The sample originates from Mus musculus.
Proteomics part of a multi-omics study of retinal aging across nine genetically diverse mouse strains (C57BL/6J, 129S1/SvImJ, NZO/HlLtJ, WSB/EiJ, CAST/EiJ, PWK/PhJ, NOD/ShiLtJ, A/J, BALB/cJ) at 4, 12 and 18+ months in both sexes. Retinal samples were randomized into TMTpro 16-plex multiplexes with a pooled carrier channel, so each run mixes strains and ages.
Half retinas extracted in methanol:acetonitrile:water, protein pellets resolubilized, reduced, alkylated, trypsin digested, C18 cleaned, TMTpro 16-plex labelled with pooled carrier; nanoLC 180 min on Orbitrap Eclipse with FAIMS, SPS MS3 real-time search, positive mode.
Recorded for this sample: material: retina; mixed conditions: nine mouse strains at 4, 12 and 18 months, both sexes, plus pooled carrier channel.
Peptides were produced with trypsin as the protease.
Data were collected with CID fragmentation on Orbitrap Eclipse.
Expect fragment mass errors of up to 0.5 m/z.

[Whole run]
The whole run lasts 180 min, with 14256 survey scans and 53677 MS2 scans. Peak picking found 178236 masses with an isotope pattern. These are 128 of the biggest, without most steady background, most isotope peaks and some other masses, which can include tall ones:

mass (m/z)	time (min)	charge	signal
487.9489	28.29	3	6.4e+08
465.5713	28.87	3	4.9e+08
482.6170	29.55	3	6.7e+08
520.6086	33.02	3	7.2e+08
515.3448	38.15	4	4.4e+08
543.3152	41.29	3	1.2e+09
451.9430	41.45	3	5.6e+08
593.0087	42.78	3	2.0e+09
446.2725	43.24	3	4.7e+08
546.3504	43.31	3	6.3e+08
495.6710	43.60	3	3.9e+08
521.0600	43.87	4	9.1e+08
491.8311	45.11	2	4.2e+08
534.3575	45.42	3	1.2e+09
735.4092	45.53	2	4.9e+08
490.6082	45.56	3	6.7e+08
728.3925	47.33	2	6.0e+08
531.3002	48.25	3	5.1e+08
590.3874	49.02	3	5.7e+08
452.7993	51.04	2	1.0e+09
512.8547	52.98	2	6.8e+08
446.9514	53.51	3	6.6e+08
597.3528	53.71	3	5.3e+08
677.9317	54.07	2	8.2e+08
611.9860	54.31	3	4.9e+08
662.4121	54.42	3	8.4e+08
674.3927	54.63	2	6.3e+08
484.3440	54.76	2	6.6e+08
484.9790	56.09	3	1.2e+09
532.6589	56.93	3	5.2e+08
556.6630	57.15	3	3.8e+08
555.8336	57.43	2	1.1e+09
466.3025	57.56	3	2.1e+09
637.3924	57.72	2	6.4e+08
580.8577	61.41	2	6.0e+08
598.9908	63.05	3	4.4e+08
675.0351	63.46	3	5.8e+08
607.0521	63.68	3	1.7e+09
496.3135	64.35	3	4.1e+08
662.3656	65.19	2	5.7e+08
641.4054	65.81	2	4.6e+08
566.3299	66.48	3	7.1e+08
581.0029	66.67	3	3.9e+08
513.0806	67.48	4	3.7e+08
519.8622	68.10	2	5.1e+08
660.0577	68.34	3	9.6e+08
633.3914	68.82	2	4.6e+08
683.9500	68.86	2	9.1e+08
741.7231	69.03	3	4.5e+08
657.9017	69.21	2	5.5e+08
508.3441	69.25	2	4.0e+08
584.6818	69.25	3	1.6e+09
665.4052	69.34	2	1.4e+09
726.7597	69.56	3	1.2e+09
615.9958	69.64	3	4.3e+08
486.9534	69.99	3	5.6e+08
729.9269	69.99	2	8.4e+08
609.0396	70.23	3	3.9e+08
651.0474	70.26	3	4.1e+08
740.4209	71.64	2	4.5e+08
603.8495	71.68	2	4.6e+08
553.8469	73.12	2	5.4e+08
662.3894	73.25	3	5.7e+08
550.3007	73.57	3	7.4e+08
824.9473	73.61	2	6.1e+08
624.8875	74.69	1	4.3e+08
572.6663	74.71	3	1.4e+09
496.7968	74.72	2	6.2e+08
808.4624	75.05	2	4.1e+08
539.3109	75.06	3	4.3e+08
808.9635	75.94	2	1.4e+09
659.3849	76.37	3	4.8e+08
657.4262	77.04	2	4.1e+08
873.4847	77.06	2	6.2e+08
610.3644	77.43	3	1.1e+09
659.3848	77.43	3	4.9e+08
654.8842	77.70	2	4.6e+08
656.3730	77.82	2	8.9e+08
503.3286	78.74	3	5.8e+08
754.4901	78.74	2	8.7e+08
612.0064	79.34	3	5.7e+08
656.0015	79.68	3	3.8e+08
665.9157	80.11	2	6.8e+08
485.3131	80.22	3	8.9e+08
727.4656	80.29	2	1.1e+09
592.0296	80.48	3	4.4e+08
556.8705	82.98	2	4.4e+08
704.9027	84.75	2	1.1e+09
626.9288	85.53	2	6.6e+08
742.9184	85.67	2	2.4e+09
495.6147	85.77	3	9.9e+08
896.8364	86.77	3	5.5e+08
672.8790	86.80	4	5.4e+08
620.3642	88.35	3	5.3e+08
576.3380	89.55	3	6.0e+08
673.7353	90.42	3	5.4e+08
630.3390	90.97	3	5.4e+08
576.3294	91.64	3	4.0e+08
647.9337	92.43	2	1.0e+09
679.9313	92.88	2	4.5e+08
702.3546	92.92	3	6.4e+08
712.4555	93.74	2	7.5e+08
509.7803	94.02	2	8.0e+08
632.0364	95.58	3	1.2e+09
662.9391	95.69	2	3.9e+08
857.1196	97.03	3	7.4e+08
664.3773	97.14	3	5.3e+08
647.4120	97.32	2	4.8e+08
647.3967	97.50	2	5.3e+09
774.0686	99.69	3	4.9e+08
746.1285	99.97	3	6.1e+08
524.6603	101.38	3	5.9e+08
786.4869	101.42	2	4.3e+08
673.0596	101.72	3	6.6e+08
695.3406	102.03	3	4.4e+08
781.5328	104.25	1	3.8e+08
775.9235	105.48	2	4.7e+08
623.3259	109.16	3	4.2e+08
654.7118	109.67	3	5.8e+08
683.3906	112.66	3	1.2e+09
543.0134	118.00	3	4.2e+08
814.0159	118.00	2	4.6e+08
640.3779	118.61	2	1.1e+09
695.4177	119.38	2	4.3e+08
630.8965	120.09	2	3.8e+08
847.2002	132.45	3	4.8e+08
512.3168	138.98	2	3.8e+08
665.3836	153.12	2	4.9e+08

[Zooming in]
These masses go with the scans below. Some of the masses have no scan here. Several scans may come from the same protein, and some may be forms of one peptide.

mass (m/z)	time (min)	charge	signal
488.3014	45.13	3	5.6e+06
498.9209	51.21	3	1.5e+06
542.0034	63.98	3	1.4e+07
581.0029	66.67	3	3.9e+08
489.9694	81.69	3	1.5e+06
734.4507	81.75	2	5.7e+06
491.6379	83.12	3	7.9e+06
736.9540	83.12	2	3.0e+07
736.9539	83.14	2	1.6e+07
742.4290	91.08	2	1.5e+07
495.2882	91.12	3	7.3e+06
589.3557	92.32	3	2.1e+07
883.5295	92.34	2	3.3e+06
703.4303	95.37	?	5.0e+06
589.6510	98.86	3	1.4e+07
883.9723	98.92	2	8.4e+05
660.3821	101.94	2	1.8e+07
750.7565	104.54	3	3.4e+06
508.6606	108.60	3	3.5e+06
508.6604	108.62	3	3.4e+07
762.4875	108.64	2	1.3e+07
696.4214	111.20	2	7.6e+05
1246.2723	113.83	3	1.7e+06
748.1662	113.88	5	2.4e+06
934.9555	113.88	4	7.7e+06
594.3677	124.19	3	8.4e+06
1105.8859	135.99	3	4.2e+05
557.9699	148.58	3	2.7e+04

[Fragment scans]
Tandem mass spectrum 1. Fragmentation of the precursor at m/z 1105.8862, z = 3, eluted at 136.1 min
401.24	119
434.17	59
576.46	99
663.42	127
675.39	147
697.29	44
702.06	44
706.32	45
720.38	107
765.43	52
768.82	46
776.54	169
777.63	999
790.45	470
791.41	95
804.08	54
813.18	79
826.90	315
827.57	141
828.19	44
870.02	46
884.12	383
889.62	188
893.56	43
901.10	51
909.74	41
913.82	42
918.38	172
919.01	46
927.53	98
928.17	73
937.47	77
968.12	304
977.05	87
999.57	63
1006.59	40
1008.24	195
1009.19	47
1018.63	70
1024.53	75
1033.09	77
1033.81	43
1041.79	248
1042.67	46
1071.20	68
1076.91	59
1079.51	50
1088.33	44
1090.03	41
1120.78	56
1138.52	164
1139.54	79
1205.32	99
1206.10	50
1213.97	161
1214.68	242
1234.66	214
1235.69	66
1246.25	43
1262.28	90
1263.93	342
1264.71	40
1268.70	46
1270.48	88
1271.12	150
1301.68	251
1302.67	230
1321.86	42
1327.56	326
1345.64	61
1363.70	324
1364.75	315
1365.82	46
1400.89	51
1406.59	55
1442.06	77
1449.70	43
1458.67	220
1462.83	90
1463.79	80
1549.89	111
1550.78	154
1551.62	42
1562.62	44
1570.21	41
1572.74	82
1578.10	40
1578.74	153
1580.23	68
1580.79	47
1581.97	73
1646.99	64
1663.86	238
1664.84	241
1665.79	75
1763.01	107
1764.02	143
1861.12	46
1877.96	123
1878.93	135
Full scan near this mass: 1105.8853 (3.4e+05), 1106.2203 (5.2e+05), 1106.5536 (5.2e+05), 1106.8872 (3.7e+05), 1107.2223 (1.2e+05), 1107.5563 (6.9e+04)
Peak annotations:
401.24: y3 +LLR
663.42: y5 +FD
776.54: y6 +I
889.62: y7 +I
1018.63: y8 +E
1234.66: y10 +ES
1363.70: y11 +E
1462.83: y12 +V
1549.89: y13 +S
1663.86: y14 +N
1763.01: y15 +V
1877.96: y16 +D
1008.24: y17 2+ +H
1263.93: y21 2+
434.17: b1 +[TMTpro]-E
576.46: b3 +AA
675.39: b4 +V
790.45: b5 +D
937.47: b6 +F
1024.53: b7 +S
1138.52: b8 +N
1301.68: b9 +Y
777.63: b11 2+ +HD
826.90: b12 2+ +V
884.12: b13 2+ +N
927.53: b14 2+ +S
977.05: b15 2+ +V
1041.79: b16 2+ +E
1213.97: b19 2+ +ESE
1270.48: b20 2+ +I
1327.56: b21 2+ +I
1400.89: b22 2+ +F
1458.67: b23 2+ +D
1345.64: y11-H2O
1006.59: b7-H2O
918.38: b14-H2O 2+
968.12: b15-H2O 2+
1205.32: b19-H2O 2+
791.41: b5 isotope
1139.54: b8 isotope
1235.69: y10 isotope
1302.67: b9 isotope
1364.75: y11 isotope
1463.79: y12 isotope
1664.84: y14 isotope
1764.02: y15 isotope
1878.93: y16 isotope
Call: [TMTpro]-EAAVDFSNYHDVNSVEESEIIFDLLR
Confidence: very strong, 99%
Other candidates: none
Source protein: Rod cGMP-specific 3',5'-cyclic phosphodiesterase subunit alpha (Pde6a, P27664)

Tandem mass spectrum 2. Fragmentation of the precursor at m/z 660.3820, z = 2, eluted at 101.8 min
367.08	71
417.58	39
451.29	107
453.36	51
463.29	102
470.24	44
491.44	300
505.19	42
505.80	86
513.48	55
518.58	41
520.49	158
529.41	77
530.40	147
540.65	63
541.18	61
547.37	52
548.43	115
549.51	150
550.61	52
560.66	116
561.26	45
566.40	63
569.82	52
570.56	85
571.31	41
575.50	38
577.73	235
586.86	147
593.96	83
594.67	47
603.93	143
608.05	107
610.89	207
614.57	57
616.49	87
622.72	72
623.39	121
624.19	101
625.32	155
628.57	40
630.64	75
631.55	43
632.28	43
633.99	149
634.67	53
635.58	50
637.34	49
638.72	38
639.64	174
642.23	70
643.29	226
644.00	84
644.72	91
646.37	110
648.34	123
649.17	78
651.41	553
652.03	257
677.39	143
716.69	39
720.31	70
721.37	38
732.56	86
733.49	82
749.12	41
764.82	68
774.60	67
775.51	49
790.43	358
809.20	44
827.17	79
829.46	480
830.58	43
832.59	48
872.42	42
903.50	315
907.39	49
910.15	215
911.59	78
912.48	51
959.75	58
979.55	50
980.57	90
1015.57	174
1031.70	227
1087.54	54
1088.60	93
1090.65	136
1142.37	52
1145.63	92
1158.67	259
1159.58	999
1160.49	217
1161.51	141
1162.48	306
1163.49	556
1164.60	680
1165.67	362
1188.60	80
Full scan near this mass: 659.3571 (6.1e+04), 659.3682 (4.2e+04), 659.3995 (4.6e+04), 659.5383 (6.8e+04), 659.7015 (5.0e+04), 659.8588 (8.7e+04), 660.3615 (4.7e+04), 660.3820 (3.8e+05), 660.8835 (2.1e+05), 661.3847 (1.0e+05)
Peak annotations:
530.40: y4
643.29: y5 +I
829.46: y6 +W
491.44: b1 +[TMTpro]-W
677.39: b2 +W
790.43: b3 +I
903.50: b4 +L
1031.70: b5 +Q
1145.63: b6 +N
463.29: a1
651.41: parent-H2O 2+
830.58: y6 isotope
Call: [TMTpro]-WWILQNR
Confidence: very strong, 98%
Other candidates: none
Source protein: Mitochondrial import inner membrane translocase subunit Tim29 (Timm29, Q8BGX2)

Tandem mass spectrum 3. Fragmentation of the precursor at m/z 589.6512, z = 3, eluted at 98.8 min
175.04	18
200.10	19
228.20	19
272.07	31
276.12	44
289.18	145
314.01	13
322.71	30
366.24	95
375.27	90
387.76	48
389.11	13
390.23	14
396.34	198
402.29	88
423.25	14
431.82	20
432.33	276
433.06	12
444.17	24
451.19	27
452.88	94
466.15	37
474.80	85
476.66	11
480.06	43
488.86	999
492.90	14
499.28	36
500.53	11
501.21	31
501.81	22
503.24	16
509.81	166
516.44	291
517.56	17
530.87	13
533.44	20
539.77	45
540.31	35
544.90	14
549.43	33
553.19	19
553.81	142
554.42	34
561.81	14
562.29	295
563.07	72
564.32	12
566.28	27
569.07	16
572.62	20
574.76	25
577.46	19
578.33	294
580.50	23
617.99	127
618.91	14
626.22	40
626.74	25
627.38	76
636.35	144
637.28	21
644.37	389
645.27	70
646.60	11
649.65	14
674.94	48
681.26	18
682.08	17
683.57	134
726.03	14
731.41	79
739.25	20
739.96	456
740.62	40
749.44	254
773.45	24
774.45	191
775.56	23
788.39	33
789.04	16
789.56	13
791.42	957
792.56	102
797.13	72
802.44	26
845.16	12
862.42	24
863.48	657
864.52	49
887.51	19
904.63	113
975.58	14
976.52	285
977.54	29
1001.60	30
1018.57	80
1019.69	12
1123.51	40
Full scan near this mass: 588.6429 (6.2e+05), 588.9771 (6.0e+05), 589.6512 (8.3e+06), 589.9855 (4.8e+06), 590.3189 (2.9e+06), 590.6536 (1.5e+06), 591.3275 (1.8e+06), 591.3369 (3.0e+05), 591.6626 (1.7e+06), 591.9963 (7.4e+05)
Peak annotations:
289.18: y2 +NR
402.29: y3 +L
516.44: y4 +N
644.37: y5 +Q
322.71: y5 2+
791.42: y6 +F
396.34: y6 2+
904.63: y7 +I
452.88: y7 2+
1018.57: y8 +N
509.81: y8 2+
566.28: y9 2+ +L
549.43: b2 +[TMTpro]-DE
636.35: b3 +S
749.44: b4 +L
375.27: b4 2+
863.48: b5 +N
432.33: b5 2+
976.52: b6 +I
488.86: b6 2+
1123.51: b7 +F
562.29: b7 2+
683.57: b9 2+ +QN
739.96: b10 2+ +L
797.13: b11 2+ +N
499.28: y4-NH3
627.38: y5-NH3
774.45: y6-NH3
1001.60: y8-NH3
517.56: y4 isotope
637.28: b3 isotope
645.27: y5 isotope
775.56: y6-NH3 isotope
792.56: y6 isotope
864.52: b5 isotope
977.54: b6 isotope
1019.69: y8 isotope
Call: [TMTpro]-DESLNIFQNLNR
Confidence: very strong, 99%
Other candidates: none
Source protein: Rod cGMP-specific 3',5'-cyclic phosphodiesterase subunit alpha (Pde6a, P27664)

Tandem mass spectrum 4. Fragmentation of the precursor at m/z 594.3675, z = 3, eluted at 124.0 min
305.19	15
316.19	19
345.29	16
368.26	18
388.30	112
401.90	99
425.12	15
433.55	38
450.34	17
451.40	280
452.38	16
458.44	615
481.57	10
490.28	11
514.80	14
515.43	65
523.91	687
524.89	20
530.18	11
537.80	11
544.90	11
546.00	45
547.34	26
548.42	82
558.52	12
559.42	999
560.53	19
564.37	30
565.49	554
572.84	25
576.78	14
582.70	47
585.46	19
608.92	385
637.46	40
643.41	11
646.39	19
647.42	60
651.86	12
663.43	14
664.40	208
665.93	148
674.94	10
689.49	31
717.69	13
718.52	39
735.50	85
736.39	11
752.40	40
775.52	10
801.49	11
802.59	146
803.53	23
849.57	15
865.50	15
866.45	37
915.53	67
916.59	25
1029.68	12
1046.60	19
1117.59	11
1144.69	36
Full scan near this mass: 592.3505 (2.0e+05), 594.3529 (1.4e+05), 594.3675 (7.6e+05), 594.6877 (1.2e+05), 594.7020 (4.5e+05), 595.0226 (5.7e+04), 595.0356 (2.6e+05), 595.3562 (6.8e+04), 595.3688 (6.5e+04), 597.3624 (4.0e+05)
Peak annotations:
451.40: y1 +K[TMTpro]
565.49: y2 +N
664.40: y3 +V
735.50: y4 +A
866.45: y5 +M
582.70: y8 2+ +AII
689.49: b4
802.59: b5 +I
401.90: b5 2+
915.53: b6 +I
458.44: b6 2+
523.91: b7 2+ +M
559.42: b8 2+ +A
608.92: b9 2+ +V
665.93: b10 2+ +N
548.42: y2-NH3
647.42: y3-NH3
718.52: y4-NH3
452.38: y1 isotope
736.39: y4 isotope
803.53: b5 isotope
916.59: b6 isotope
Call: [TMTpro]-DVVAIIMAVNK[TMTpro]
Confidence: very strong, 99%
Other candidates: none
Source protein: Rod cGMP-specific 3',5'-cyclic phosphodiesterase subunit alpha (Pde6a, P27664)

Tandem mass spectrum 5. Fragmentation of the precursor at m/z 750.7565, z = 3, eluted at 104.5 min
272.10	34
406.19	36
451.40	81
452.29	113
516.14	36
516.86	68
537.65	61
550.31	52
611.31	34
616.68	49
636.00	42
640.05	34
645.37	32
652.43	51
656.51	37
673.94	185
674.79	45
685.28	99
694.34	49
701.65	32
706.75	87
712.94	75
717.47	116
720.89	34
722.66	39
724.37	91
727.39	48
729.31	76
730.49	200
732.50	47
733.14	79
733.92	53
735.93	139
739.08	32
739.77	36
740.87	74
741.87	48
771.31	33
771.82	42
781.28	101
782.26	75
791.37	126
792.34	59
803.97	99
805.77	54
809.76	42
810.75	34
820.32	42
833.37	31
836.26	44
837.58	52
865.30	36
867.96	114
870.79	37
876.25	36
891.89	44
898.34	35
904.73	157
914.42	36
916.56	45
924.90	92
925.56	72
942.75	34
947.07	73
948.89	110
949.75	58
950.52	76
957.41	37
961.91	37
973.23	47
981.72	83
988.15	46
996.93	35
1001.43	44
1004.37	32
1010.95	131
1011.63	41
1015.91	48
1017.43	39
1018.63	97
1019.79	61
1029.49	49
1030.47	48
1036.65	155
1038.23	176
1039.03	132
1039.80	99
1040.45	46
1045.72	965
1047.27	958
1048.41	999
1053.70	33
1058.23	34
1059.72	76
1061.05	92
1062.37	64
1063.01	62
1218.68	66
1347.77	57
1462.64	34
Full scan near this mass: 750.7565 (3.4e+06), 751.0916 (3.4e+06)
Relative to scan 3, the neutral mass is about 483.32 Da heavier. Shared peaks include scan 3's y6, y7 and y8. Moved by the same mass, divided by the ion's charge: scan 3's b5 2+ to 673.94 (b9 2+ here), b6 2+ to 730.49 (b10 2+ here), b7 2+ to 803.97 (b11 2+ here), b9 2+ to 924.90 (b13 2+ here), b10 2+ to 981.72 (b14 2+ here).
Peak annotations:
791.37: y6
904.73: y7 +I
1018.63: y8 +N
1218.68: y10 +SL
1347.77: y11 +E
406.19: b1 +[TMTpro]-T
452.29: b5 2+
673.94: b9 2+
730.49: b10 2+ +I
803.97: b11 2+ +F
867.96: b12 2+ +Q
924.90: b13 2+ +N
981.72: b14 2+ +L
792.34: y6 isotope
1019.79: y8 isotope
Call: [TMTpro]-TLLRDESLNIFQNLNR
Confidence: very strong, 99%
Other candidates: none
Source protein: Rod cGMP-specific 3',5'-cyclic phosphodiesterase subunit alpha (Pde6a, P27664)

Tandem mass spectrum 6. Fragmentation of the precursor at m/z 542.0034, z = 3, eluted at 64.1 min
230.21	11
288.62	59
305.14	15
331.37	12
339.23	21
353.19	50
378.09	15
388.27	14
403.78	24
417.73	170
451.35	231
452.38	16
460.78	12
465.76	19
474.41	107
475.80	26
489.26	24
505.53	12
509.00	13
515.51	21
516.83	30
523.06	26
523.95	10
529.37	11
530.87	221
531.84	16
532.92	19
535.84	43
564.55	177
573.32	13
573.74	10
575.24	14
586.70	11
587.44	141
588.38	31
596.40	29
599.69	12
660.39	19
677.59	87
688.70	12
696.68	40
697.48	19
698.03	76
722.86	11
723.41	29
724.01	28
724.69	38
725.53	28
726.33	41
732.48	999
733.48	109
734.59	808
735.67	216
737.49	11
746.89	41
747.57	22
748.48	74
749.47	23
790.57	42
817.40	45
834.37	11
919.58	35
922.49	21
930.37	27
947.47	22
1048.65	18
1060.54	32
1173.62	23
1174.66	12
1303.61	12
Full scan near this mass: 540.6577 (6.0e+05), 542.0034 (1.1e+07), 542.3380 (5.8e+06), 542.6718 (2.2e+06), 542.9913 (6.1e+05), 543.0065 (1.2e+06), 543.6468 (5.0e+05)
Peak annotations:
451.35: y1 +K[TMTpro]
564.55: y2 +L
677.59: y3 +L
339.23: y3 2+
790.57: y4 +I
919.58: y5 +E
288.62: b2 2+ +[TMTpro]-RD
353.19: b3 2+ +E
417.73: b4 2+ +E
947.47: b5 +I
474.41: b5 2+
1060.54: b6 +L
530.87: b6 2+
1173.62: b7 +L
587.44: b7 2+
817.40: b4-NH3
452.38: y1 isotope
1174.66: b7 isotope
Call: [TMTpro]-RDEEILLK[TMTpro]
Confidence: very strong, 99%
Other candidates: none
Source protein: Rod cGMP-specific 3',5'-cyclic phosphodiesterase subunit alpha (Pde6a, P27664)

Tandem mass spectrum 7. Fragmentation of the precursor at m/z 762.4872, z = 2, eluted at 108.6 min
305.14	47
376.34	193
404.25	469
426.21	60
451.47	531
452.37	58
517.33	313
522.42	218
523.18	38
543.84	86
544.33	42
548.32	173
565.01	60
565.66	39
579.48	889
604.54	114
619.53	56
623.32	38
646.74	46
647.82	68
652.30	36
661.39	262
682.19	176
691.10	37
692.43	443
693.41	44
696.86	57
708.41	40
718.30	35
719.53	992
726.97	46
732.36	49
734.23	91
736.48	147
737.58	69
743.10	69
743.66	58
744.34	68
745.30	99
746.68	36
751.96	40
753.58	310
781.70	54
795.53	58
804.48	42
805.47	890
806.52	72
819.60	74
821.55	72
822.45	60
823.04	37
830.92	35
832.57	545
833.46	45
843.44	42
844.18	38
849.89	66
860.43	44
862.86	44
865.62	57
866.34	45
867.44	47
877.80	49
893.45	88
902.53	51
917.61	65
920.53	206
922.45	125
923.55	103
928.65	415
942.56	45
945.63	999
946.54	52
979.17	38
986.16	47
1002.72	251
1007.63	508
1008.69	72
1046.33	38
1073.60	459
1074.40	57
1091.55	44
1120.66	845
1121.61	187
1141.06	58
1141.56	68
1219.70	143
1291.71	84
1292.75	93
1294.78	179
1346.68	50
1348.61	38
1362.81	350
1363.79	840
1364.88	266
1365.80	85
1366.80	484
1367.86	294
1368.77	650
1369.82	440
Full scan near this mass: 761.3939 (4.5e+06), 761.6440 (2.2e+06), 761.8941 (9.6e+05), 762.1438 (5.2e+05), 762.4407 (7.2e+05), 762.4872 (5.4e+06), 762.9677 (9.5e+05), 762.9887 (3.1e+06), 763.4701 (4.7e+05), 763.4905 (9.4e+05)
Peak annotations:
451.47: y1 +K[TMTpro]
522.42: y2 +A
579.48: y3 +G
692.43: y4 +L
805.47: y5 +L
920.53: y6 +D
1007.63: y7 +S
1120.66: y8 +I
404.25: b1 +[TMTpro]-V
517.33: b2 +I
604.54: b3 +S
719.53: b4 +D
832.57: b5 +L
945.63: b6 +L
1002.72: b7 +G
1073.60: b8 +A
902.53: y6-H2O
376.34: a1
753.58: parent-H2O 2+
452.37: y1 isotope
693.41: y4 isotope
806.52: y5 isotope
833.46: b5 isotope
946.54: b6 isotope
1008.69: y7 isotope
1121.61: y8 isotope
Call: [TMTpro]-VISDLLGAK[TMTpro]
Confidence: very strong, 99%
Other candidates: none
Source protein: Rod cGMP-specific 3',5'-cyclic phosphodiesterase subunit alpha (Pde6a, P27664)

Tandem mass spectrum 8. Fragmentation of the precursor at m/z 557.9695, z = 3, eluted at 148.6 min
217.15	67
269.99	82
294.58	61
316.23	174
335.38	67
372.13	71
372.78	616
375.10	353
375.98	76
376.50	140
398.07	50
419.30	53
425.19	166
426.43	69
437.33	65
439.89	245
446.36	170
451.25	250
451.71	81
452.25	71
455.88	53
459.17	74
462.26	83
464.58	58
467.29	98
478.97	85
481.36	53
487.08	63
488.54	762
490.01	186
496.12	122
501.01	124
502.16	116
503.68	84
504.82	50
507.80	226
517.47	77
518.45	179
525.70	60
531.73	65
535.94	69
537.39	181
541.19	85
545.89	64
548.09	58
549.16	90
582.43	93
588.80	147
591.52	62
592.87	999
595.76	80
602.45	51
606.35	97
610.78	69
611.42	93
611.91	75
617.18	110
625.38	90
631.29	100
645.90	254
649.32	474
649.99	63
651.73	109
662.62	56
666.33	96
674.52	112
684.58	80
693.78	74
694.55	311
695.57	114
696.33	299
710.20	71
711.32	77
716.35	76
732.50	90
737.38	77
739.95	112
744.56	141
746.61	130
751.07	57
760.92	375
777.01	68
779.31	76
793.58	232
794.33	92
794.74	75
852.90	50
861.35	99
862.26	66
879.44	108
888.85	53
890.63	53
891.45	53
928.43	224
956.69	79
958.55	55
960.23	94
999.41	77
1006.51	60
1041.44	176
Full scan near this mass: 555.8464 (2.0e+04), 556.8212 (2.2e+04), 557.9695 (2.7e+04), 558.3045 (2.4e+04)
Peak annotations:
496.12: y5
666.33: y7 +LG
928.43: y9 +FD
1041.44: y10 +I
419.30: b1 +[TMTpro]-N
518.45: b2 +V
631.29: b3 +L
744.56: b4 +I
372.78: b4 2+
1006.51: b6 +FD
588.80: b8 2+ +LG
645.90: b10 2+ +GG
649.32: y7-NH3
760.92: b12-H2O 2+
Call: [TMTpro]-NVLIFDLGGGTFD
Confidence: strong, 90%
Other candidates: none
Source protein: Heat shock cognate 71 kDa protein (Hspa8, P63017) (or a close relative)

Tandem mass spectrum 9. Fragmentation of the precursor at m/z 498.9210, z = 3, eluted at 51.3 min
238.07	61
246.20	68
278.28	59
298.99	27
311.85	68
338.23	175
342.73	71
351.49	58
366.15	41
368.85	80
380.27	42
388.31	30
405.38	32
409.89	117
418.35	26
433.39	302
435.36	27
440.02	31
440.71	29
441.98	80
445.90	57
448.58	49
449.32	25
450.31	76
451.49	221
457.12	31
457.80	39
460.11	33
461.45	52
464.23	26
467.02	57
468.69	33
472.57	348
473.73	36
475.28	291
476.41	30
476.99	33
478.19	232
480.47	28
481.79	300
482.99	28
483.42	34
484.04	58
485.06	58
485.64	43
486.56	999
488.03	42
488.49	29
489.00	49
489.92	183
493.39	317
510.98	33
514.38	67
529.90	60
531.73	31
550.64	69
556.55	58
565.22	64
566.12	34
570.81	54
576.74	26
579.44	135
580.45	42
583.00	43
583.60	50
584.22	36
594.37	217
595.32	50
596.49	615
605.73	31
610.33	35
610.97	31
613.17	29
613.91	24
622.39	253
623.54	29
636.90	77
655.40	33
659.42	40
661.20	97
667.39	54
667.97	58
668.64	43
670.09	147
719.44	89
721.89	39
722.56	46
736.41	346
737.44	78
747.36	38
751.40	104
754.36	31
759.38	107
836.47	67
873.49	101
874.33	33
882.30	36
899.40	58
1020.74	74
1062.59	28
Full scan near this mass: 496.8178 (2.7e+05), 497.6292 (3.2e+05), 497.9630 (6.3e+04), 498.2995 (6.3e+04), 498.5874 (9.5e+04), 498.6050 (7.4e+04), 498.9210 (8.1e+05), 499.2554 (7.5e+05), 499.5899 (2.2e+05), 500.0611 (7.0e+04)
Peak annotations:
338.23: y2 +YR
475.28: y3 +H
622.39: y4 +F
736.41: y5 +N
368.85: y5 2+
899.40: y6 +Y
1062.59: y7 +Y
433.39: b1 +[TMTpro]-Q
596.49: b2 +Y
759.38: b3 +Y
873.49: b4 +N
579.44: b6 2+ +FH
661.20: b7 2+ +Y
476.41: y3 isotope
623.54: y4 isotope
737.44: y5 isotope
874.33: b4 isotope
Call: [TMTpro]-QYYNFHYR
Confidence: very strong, 99%
Other candidates: none
Source protein: Rod cGMP-specific 3',5'-cyclic phosphodiesterase subunit alpha (Pde6a, P27664)

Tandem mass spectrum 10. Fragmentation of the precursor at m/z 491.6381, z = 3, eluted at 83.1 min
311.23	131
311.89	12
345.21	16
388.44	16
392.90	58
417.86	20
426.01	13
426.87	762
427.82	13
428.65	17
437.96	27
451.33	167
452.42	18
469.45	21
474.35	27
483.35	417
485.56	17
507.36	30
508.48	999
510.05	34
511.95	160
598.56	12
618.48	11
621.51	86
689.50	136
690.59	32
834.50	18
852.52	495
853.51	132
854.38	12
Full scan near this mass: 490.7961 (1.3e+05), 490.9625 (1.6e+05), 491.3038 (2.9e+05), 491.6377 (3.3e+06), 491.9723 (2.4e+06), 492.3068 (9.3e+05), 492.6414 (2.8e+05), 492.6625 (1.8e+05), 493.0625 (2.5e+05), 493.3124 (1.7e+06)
Peak annotations:
451.33: y1 +K[TMTpro]
508.48: y2 +G
621.51: y3 +L
311.23: y3 2+
392.90: y4 2+ +Y
689.50: b4
852.52: b5 +Y
426.87: b5 2+
483.35: b6 2+ +L
511.95: b7 2+ +G
417.86: b5-H2O 2+
474.35: b6-H2O 2+
452.42: y1 isotope
690.59: b4 isotope
853.51: b5 isotope
Call: [TMTpro]-IAEAYLGK[TMTpro]
Confidence: very strong, 99%
Other candidates: none
Source protein: Heat shock cognate 71 kDa protein (Hspa8, P63017)

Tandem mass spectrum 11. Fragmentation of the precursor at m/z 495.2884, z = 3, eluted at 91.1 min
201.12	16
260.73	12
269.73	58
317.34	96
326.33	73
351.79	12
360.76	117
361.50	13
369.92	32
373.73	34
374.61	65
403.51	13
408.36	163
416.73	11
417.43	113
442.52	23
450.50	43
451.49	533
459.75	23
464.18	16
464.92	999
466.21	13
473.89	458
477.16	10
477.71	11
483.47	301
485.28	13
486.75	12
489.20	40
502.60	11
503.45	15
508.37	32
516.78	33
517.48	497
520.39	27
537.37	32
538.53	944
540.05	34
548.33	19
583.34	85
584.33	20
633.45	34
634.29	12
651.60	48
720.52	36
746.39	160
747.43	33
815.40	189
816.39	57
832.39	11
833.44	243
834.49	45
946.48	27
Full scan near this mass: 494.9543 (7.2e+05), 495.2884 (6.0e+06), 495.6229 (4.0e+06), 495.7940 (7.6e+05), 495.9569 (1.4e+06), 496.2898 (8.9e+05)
Peak annotations:
538.53: y2 +SK[TMTpro]
269.73: y2 2+
651.60: y3 +L
326.33: y3 2+
369.92: y4 2+ +S
516.78: y6 2+ +MY
583.34: b2 +[TMTpro]-FM
746.39: b3 +Y
833.44: b4 +S
417.43: b4 2+
946.48: b5 +L
473.89: b5 2+
520.39: y2-H2O
633.45: y3-H2O
720.52: y4-H2O
360.76: y4-H2O 2+
442.52: y5-H2O 2+
815.40: b4-H2O
408.36: b4-H2O 2+
464.92: b5-H2O 2+
451.49: y1 or y5 2+
584.33: b2 isotope
634.29: y3-H2O isotope
747.43: b3 isotope
816.39: b4-H2O isotope
834.49: b4 isotope
Call: [TMTpro]-FMYSLSK[TMTpro]
Confidence: very strong, 99%
Other candidates: none
Source protein: Rod cGMP-specific 3',5'-cyclic phosphodiesterase subunit alpha (Pde6a, P27664)

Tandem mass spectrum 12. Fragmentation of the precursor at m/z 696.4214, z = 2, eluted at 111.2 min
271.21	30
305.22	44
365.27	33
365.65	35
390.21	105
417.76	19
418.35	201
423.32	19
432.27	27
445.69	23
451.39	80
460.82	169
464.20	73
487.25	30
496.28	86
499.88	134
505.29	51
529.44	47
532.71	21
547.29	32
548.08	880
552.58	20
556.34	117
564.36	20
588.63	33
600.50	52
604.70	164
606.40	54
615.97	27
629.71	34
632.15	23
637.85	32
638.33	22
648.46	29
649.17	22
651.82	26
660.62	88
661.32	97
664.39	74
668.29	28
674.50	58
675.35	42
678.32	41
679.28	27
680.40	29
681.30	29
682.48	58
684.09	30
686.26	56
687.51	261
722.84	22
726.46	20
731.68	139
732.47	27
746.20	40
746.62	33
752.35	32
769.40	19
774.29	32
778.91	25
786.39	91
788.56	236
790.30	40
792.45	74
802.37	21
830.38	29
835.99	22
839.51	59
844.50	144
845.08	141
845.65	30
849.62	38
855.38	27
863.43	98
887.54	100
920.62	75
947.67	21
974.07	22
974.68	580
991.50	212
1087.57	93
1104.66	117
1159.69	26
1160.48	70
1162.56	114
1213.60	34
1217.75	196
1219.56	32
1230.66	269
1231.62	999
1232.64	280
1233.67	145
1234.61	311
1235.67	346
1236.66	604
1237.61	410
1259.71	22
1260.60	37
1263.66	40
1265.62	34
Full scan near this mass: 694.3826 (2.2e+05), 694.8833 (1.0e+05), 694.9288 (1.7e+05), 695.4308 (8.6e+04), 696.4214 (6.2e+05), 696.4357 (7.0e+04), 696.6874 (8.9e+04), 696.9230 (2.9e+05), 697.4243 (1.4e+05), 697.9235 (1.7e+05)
Peak annotations:
529.44: y5
600.50: y6 +A
786.39: y7 +W
887.54: y8 +T
974.68: y9 +S
418.35: b1 +[TMTpro]-L
505.29: b2 +S
606.40: b3 +T
792.45: b4 +W
863.43: b5 +A
920.62: b6 +G
991.50: b7 +A
1104.66: b8 +L
1217.75: b9 +L
271.21: y2-NH3
487.25: b2-H2O
390.21: a1
687.51: parent-H2O 2+
Call: [TMTpro]-LSTWAGALLR
Confidence: very strong, 99%
Other candidates: none
Source protein: Mitochondrial import inner membrane translocase subunit Tim29 (Timm29, Q8BGX2)

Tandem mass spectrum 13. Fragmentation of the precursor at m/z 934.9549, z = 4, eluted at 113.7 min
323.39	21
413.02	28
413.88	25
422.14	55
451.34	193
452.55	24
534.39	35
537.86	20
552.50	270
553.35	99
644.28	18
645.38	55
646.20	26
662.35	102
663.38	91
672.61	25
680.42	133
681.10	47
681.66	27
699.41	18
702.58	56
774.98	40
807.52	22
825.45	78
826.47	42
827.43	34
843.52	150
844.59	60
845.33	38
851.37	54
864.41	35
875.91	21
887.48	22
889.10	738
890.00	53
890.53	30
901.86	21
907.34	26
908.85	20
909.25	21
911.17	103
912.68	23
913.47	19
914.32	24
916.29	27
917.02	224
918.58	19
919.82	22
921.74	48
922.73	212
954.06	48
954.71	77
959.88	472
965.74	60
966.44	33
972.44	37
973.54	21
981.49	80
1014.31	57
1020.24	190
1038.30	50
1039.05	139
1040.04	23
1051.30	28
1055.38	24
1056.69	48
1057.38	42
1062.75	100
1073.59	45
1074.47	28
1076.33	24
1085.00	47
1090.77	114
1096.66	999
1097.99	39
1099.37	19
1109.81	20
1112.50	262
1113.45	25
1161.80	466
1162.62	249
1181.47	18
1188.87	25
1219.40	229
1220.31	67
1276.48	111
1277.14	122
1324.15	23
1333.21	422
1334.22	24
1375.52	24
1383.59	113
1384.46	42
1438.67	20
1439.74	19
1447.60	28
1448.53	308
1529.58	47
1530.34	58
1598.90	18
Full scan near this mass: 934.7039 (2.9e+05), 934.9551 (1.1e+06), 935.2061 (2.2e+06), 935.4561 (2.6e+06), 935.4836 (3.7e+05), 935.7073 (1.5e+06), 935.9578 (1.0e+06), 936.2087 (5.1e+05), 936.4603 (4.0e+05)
Peak annotations:
451.34: y1 +K[TMTpro]
552.50: y2 +T
680.42: y3 +Q
843.52: y4 +Y
1073.59: y6 +TE
889.10: y12 2+
702.58: b4
1112.50: b16 2+
1161.80: b17 2+ +V
1219.40: b18 2+ +D
1276.48: b19 2+ +N
1383.59: b21 2+ +LT
534.39: y2-H2O
662.35: y3-H2O
959.88: y13-H2O 2+
553.35: y2 isotope
844.59: y4 isotope
1074.47: y6 isotope
Call: [TMTpro]-IANVPNTEEDEHFC[Carbamidomethyl]DFVDNLTEYQTK[TMTpro]
Confidence: very strong, 99%
Other candidates: none
Source protein: Rod cGMP-specific 3',5'-cyclic phosphodiesterase subunit alpha (Pde6a, P27664)

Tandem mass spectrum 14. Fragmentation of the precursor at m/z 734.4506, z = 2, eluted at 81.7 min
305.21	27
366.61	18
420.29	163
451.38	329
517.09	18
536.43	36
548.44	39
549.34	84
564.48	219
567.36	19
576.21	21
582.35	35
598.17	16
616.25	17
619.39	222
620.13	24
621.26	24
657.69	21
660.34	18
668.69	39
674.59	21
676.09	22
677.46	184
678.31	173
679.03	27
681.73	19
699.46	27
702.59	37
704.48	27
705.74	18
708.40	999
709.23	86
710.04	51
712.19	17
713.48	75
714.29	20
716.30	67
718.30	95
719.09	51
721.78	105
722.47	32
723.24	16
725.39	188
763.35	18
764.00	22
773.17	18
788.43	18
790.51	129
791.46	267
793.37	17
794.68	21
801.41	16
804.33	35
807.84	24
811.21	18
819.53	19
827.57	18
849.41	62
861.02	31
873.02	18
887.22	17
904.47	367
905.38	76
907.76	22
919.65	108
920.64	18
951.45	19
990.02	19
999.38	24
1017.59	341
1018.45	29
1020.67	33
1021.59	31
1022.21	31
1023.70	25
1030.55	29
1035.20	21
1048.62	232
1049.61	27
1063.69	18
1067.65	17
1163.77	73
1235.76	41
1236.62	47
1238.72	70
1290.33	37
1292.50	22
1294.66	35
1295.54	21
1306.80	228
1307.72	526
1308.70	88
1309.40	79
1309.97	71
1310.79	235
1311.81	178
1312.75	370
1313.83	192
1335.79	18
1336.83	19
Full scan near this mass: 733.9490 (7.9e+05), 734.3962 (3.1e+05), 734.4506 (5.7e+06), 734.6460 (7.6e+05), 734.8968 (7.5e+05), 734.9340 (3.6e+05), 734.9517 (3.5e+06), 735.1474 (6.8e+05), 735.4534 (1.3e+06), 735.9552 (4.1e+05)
Against scan 6, this peptide measures about 156.10 Da lighter. Shared peaks include that scan's y1, y2, y3, y4 and y5. Moved by the same mass: scan 6's b5 to 791.46 (b4 here), b6 to 904.47 (b5 here), b7 to 1017.59 (b6 here).
Peak annotations:
451.38: y1 +K[TMTpro]
564.48: y2 +L
677.46: y3 +L
790.51: y4 +I
919.65: y5 +E
1048.62: y6 +E
420.29: b1 +[TMTpro]-D
549.34: b2 +E
678.31: b3 +E
791.46: b4 +I
904.47: b5 +L
1017.59: b6 +L
725.39: parent-H2O 2+
905.38: b5 isotope
920.64: y5 isotope
1018.45: b6 isotope
1049.61: y6 isotope
Call: [TMTpro]-DEEILLK[TMTpro]
Confidence: very strong, 99%
Other candidates: none
Source protein: Rod cGMP-specific 3',5'-cyclic phosphodiesterase subunit alpha (Pde6a, P27664)

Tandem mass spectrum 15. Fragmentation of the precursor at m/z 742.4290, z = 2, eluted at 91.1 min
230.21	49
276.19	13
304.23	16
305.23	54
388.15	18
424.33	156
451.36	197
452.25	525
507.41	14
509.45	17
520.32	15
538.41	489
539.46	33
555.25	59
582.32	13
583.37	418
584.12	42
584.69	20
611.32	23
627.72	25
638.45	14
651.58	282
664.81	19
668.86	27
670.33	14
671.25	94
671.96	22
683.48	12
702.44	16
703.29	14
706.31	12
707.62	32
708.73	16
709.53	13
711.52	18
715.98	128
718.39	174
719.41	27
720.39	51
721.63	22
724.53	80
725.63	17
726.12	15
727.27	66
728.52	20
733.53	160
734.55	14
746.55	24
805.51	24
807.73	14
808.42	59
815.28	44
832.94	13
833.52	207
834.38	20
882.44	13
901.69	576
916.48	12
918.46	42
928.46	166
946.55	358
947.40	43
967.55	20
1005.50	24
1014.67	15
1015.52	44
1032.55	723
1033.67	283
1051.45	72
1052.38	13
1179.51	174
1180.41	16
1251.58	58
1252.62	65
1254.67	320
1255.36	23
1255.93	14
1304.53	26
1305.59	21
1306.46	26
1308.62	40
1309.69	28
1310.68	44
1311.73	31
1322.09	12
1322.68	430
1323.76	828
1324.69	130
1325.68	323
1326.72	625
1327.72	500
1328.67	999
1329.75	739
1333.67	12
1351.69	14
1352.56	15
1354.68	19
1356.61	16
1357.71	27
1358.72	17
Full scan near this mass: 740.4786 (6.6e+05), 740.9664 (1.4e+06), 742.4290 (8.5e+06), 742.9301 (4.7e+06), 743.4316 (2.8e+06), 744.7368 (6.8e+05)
The same neutral mass as scan 11, at another charge and at about the same time. Shared peaks include scan 11's b2, b3, b4, b5, y2 and y3.
Peak annotations:
451.36: y1 +K[TMTpro]
538.41: y2 +S
651.58: y3 +L
901.69: y5 +YS
1032.55: y6 +M
452.25: b1 +[TMTpro]-F
583.37: b2 +M
746.55: b3 +Y
833.52: b4 +S
946.55: b5 +L
720.39: y4-H2O
928.46: b5-H2O
424.33: a1
555.25: a2
718.39: a3
805.51: a4
918.46: a5
1005.50: a6
733.53: parent-H2O 2+
539.46: y2 isotope
834.38: b4 isotope
947.40: b5 isotope
Call: [TMTpro]-FMYSLSK[TMTpro]
Confidence: very strong, 99%
Other candidates: none
Source protein: Rod cGMP-specific 3',5'-cyclic phosphodiesterase subunit alpha (Pde6a, P27664)

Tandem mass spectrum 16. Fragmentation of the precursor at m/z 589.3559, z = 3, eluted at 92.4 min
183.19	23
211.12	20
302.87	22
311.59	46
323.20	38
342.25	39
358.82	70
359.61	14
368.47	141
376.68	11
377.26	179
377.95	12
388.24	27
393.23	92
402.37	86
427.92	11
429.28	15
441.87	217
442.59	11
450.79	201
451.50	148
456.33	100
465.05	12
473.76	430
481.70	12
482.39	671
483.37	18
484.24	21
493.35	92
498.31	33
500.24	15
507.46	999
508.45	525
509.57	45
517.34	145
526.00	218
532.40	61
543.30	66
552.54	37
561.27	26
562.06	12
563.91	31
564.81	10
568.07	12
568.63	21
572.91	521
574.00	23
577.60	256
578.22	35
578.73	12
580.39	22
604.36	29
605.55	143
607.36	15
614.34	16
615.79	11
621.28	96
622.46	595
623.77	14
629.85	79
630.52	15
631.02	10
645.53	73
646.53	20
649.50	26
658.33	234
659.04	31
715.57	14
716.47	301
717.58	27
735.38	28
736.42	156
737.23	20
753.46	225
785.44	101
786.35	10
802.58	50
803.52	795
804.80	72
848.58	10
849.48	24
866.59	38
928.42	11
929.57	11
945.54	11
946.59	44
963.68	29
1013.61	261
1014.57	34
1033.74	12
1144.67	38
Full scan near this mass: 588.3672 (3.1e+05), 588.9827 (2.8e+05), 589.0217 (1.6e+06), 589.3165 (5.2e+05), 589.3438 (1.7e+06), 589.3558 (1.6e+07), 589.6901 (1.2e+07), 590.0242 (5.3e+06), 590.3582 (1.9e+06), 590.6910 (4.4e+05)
Peak annotations:
622.46: y3 +NGK[TMTpro]
753.46: y4 +M
377.26: y4 2+
866.59: y5 +I
963.68: y6 +P
482.39: y6 2+
526.00: y7 2+ +S
561.27: y8 2+ +A
532.40: b2 +[TMTpro]-NI
645.53: b3 +L
716.47: b4 +A
803.52: b5 +S
402.37: b5 2+
450.79: b6 2+ +P
1013.61: b7 +I
507.46: b7 2+
1144.67: b8 +M
572.91: b8 2+
629.85: b9 2+ +N
658.33: b10 2+ +G
604.36: y3-H2O
736.42: y4-NH3
849.48: y5-NH3
946.59: y6-NH3
785.44: b5-H2O
393.23: b5-H2O 2+
441.87: b6-H2O 2+
498.31: b7-H2O 2+
563.91: b8-H2O 2+
649.50: b10-H2O 2+
646.53: b3 isotope
717.58: b4 isotope
737.23: y4-NH3 isotope
786.35: b5-H2O isotope
1014.57: b7 isotope
Call: [TMTpro]-NILASPIMNGK[TMTpro]
Confidence: very strong, 99%
Other candidates: none
Source protein: Rod cGMP-specific 3',5'-cyclic phosphodiesterase subunit alpha (Pde6a, P27664)

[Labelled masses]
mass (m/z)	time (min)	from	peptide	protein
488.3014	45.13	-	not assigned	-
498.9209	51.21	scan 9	[TMTpro]-QYYNFHYR	Pde6a
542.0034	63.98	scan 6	[TMTpro]-RDEEILLK[TMTpro]	Pde6a
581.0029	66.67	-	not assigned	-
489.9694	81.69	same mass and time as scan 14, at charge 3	[TMTpro]-DEEILLK[TMTpro]	Pde6a
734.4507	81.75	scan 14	[TMTpro]-DEEILLK[TMTpro]	Pde6a
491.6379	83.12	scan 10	[TMTpro]-IAEAYLGK[TMTpro]	Hspa8
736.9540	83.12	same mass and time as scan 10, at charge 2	[TMTpro]-IAEAYLGK[TMTpro]	Hspa8
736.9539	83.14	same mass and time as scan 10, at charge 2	[TMTpro]-IAEAYLGK[TMTpro]	Hspa8
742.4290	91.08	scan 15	[TMTpro]-FMYSLSK[TMTpro]	Pde6a
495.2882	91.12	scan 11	[TMTpro]-FMYSLSK[TMTpro]	Pde6a
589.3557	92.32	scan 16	[TMTpro]-NILASPIMNGK[TMTpro]	Pde6a
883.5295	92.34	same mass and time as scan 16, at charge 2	[TMTpro]-NILASPIMNGK[TMTpro]	Pde6a
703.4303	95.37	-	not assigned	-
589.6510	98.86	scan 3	[TMTpro]-DESLNIFQNLNR	Pde6a
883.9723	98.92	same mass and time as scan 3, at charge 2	[TMTpro]-DESLNIFQNLNR	Pde6a
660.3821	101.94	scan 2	[TMTpro]-WWILQNR	Timm29
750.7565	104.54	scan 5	[TMTpro]-TLLRDESLNIFQNLNR	Pde6a
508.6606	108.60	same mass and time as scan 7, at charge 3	[TMTpro]-VISDLLGAK[TMTpro]	Pde6a
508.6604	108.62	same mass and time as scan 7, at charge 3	[TMTpro]-VISDLLGAK[TMTpro]	Pde6a
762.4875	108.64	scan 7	[TMTpro]-VISDLLGAK[TMTpro]	Pde6a
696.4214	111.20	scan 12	[TMTpro]-LSTWAGALLR	Timm29
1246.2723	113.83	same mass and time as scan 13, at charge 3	[TMTpro]-IANVPNTEEDEHFC[Carbamidomethyl]DFVDNLTEYQTK[TMTpro]	Pde6a
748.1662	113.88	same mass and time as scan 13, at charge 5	[TMTpro]-IANVPNTEEDEHFC[Carbamidomethyl]DFVDNLTEYQTK[TMTpro]	Pde6a
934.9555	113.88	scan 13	[TMTpro]-IANVPNTEEDEHFC[Carbamidomethyl]DFVDNLTEYQTK[TMTpro]	Pde6a
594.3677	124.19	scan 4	[TMTpro]-DVVAIIMAVNK[TMTpro]	Pde6a
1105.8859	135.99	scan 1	[TMTpro]-EAAVDFSNYHDVNSVEESEIIFDLLR	Pde6a
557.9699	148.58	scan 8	[TMTpro]-NVLIFDLGGGTFD	Hspa8 (or a close relative)

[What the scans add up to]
- Scans 1, 3, 4, 5, 6, 7, 9, 11, 13, 14, 15 and 16: 11 peptides of Rod cGMP-specific 3',5'-cyclic phosphodiesterase subunit alpha (Pde6a, P27664). These scans cover residues 22-29, 32-66, 150-197, 206-213, 545-551 and 637-652 of its 859 residues.
- Scans 2 and 12: 2 peptides of Mitochondrial import inner membrane translocase subunit Tim29 (Timm29, Q8BGX2). These scans cover residues 37-46 and 178-184 of its 266 residues.
- Scans 8 and 10: 2 peptides of Heat shock cognate 71 kDa protein (Hspa8, P63017). These scans cover residues 130-137 and 194-206 of its 646 residues. 1 of the peptides could also come from a close relative.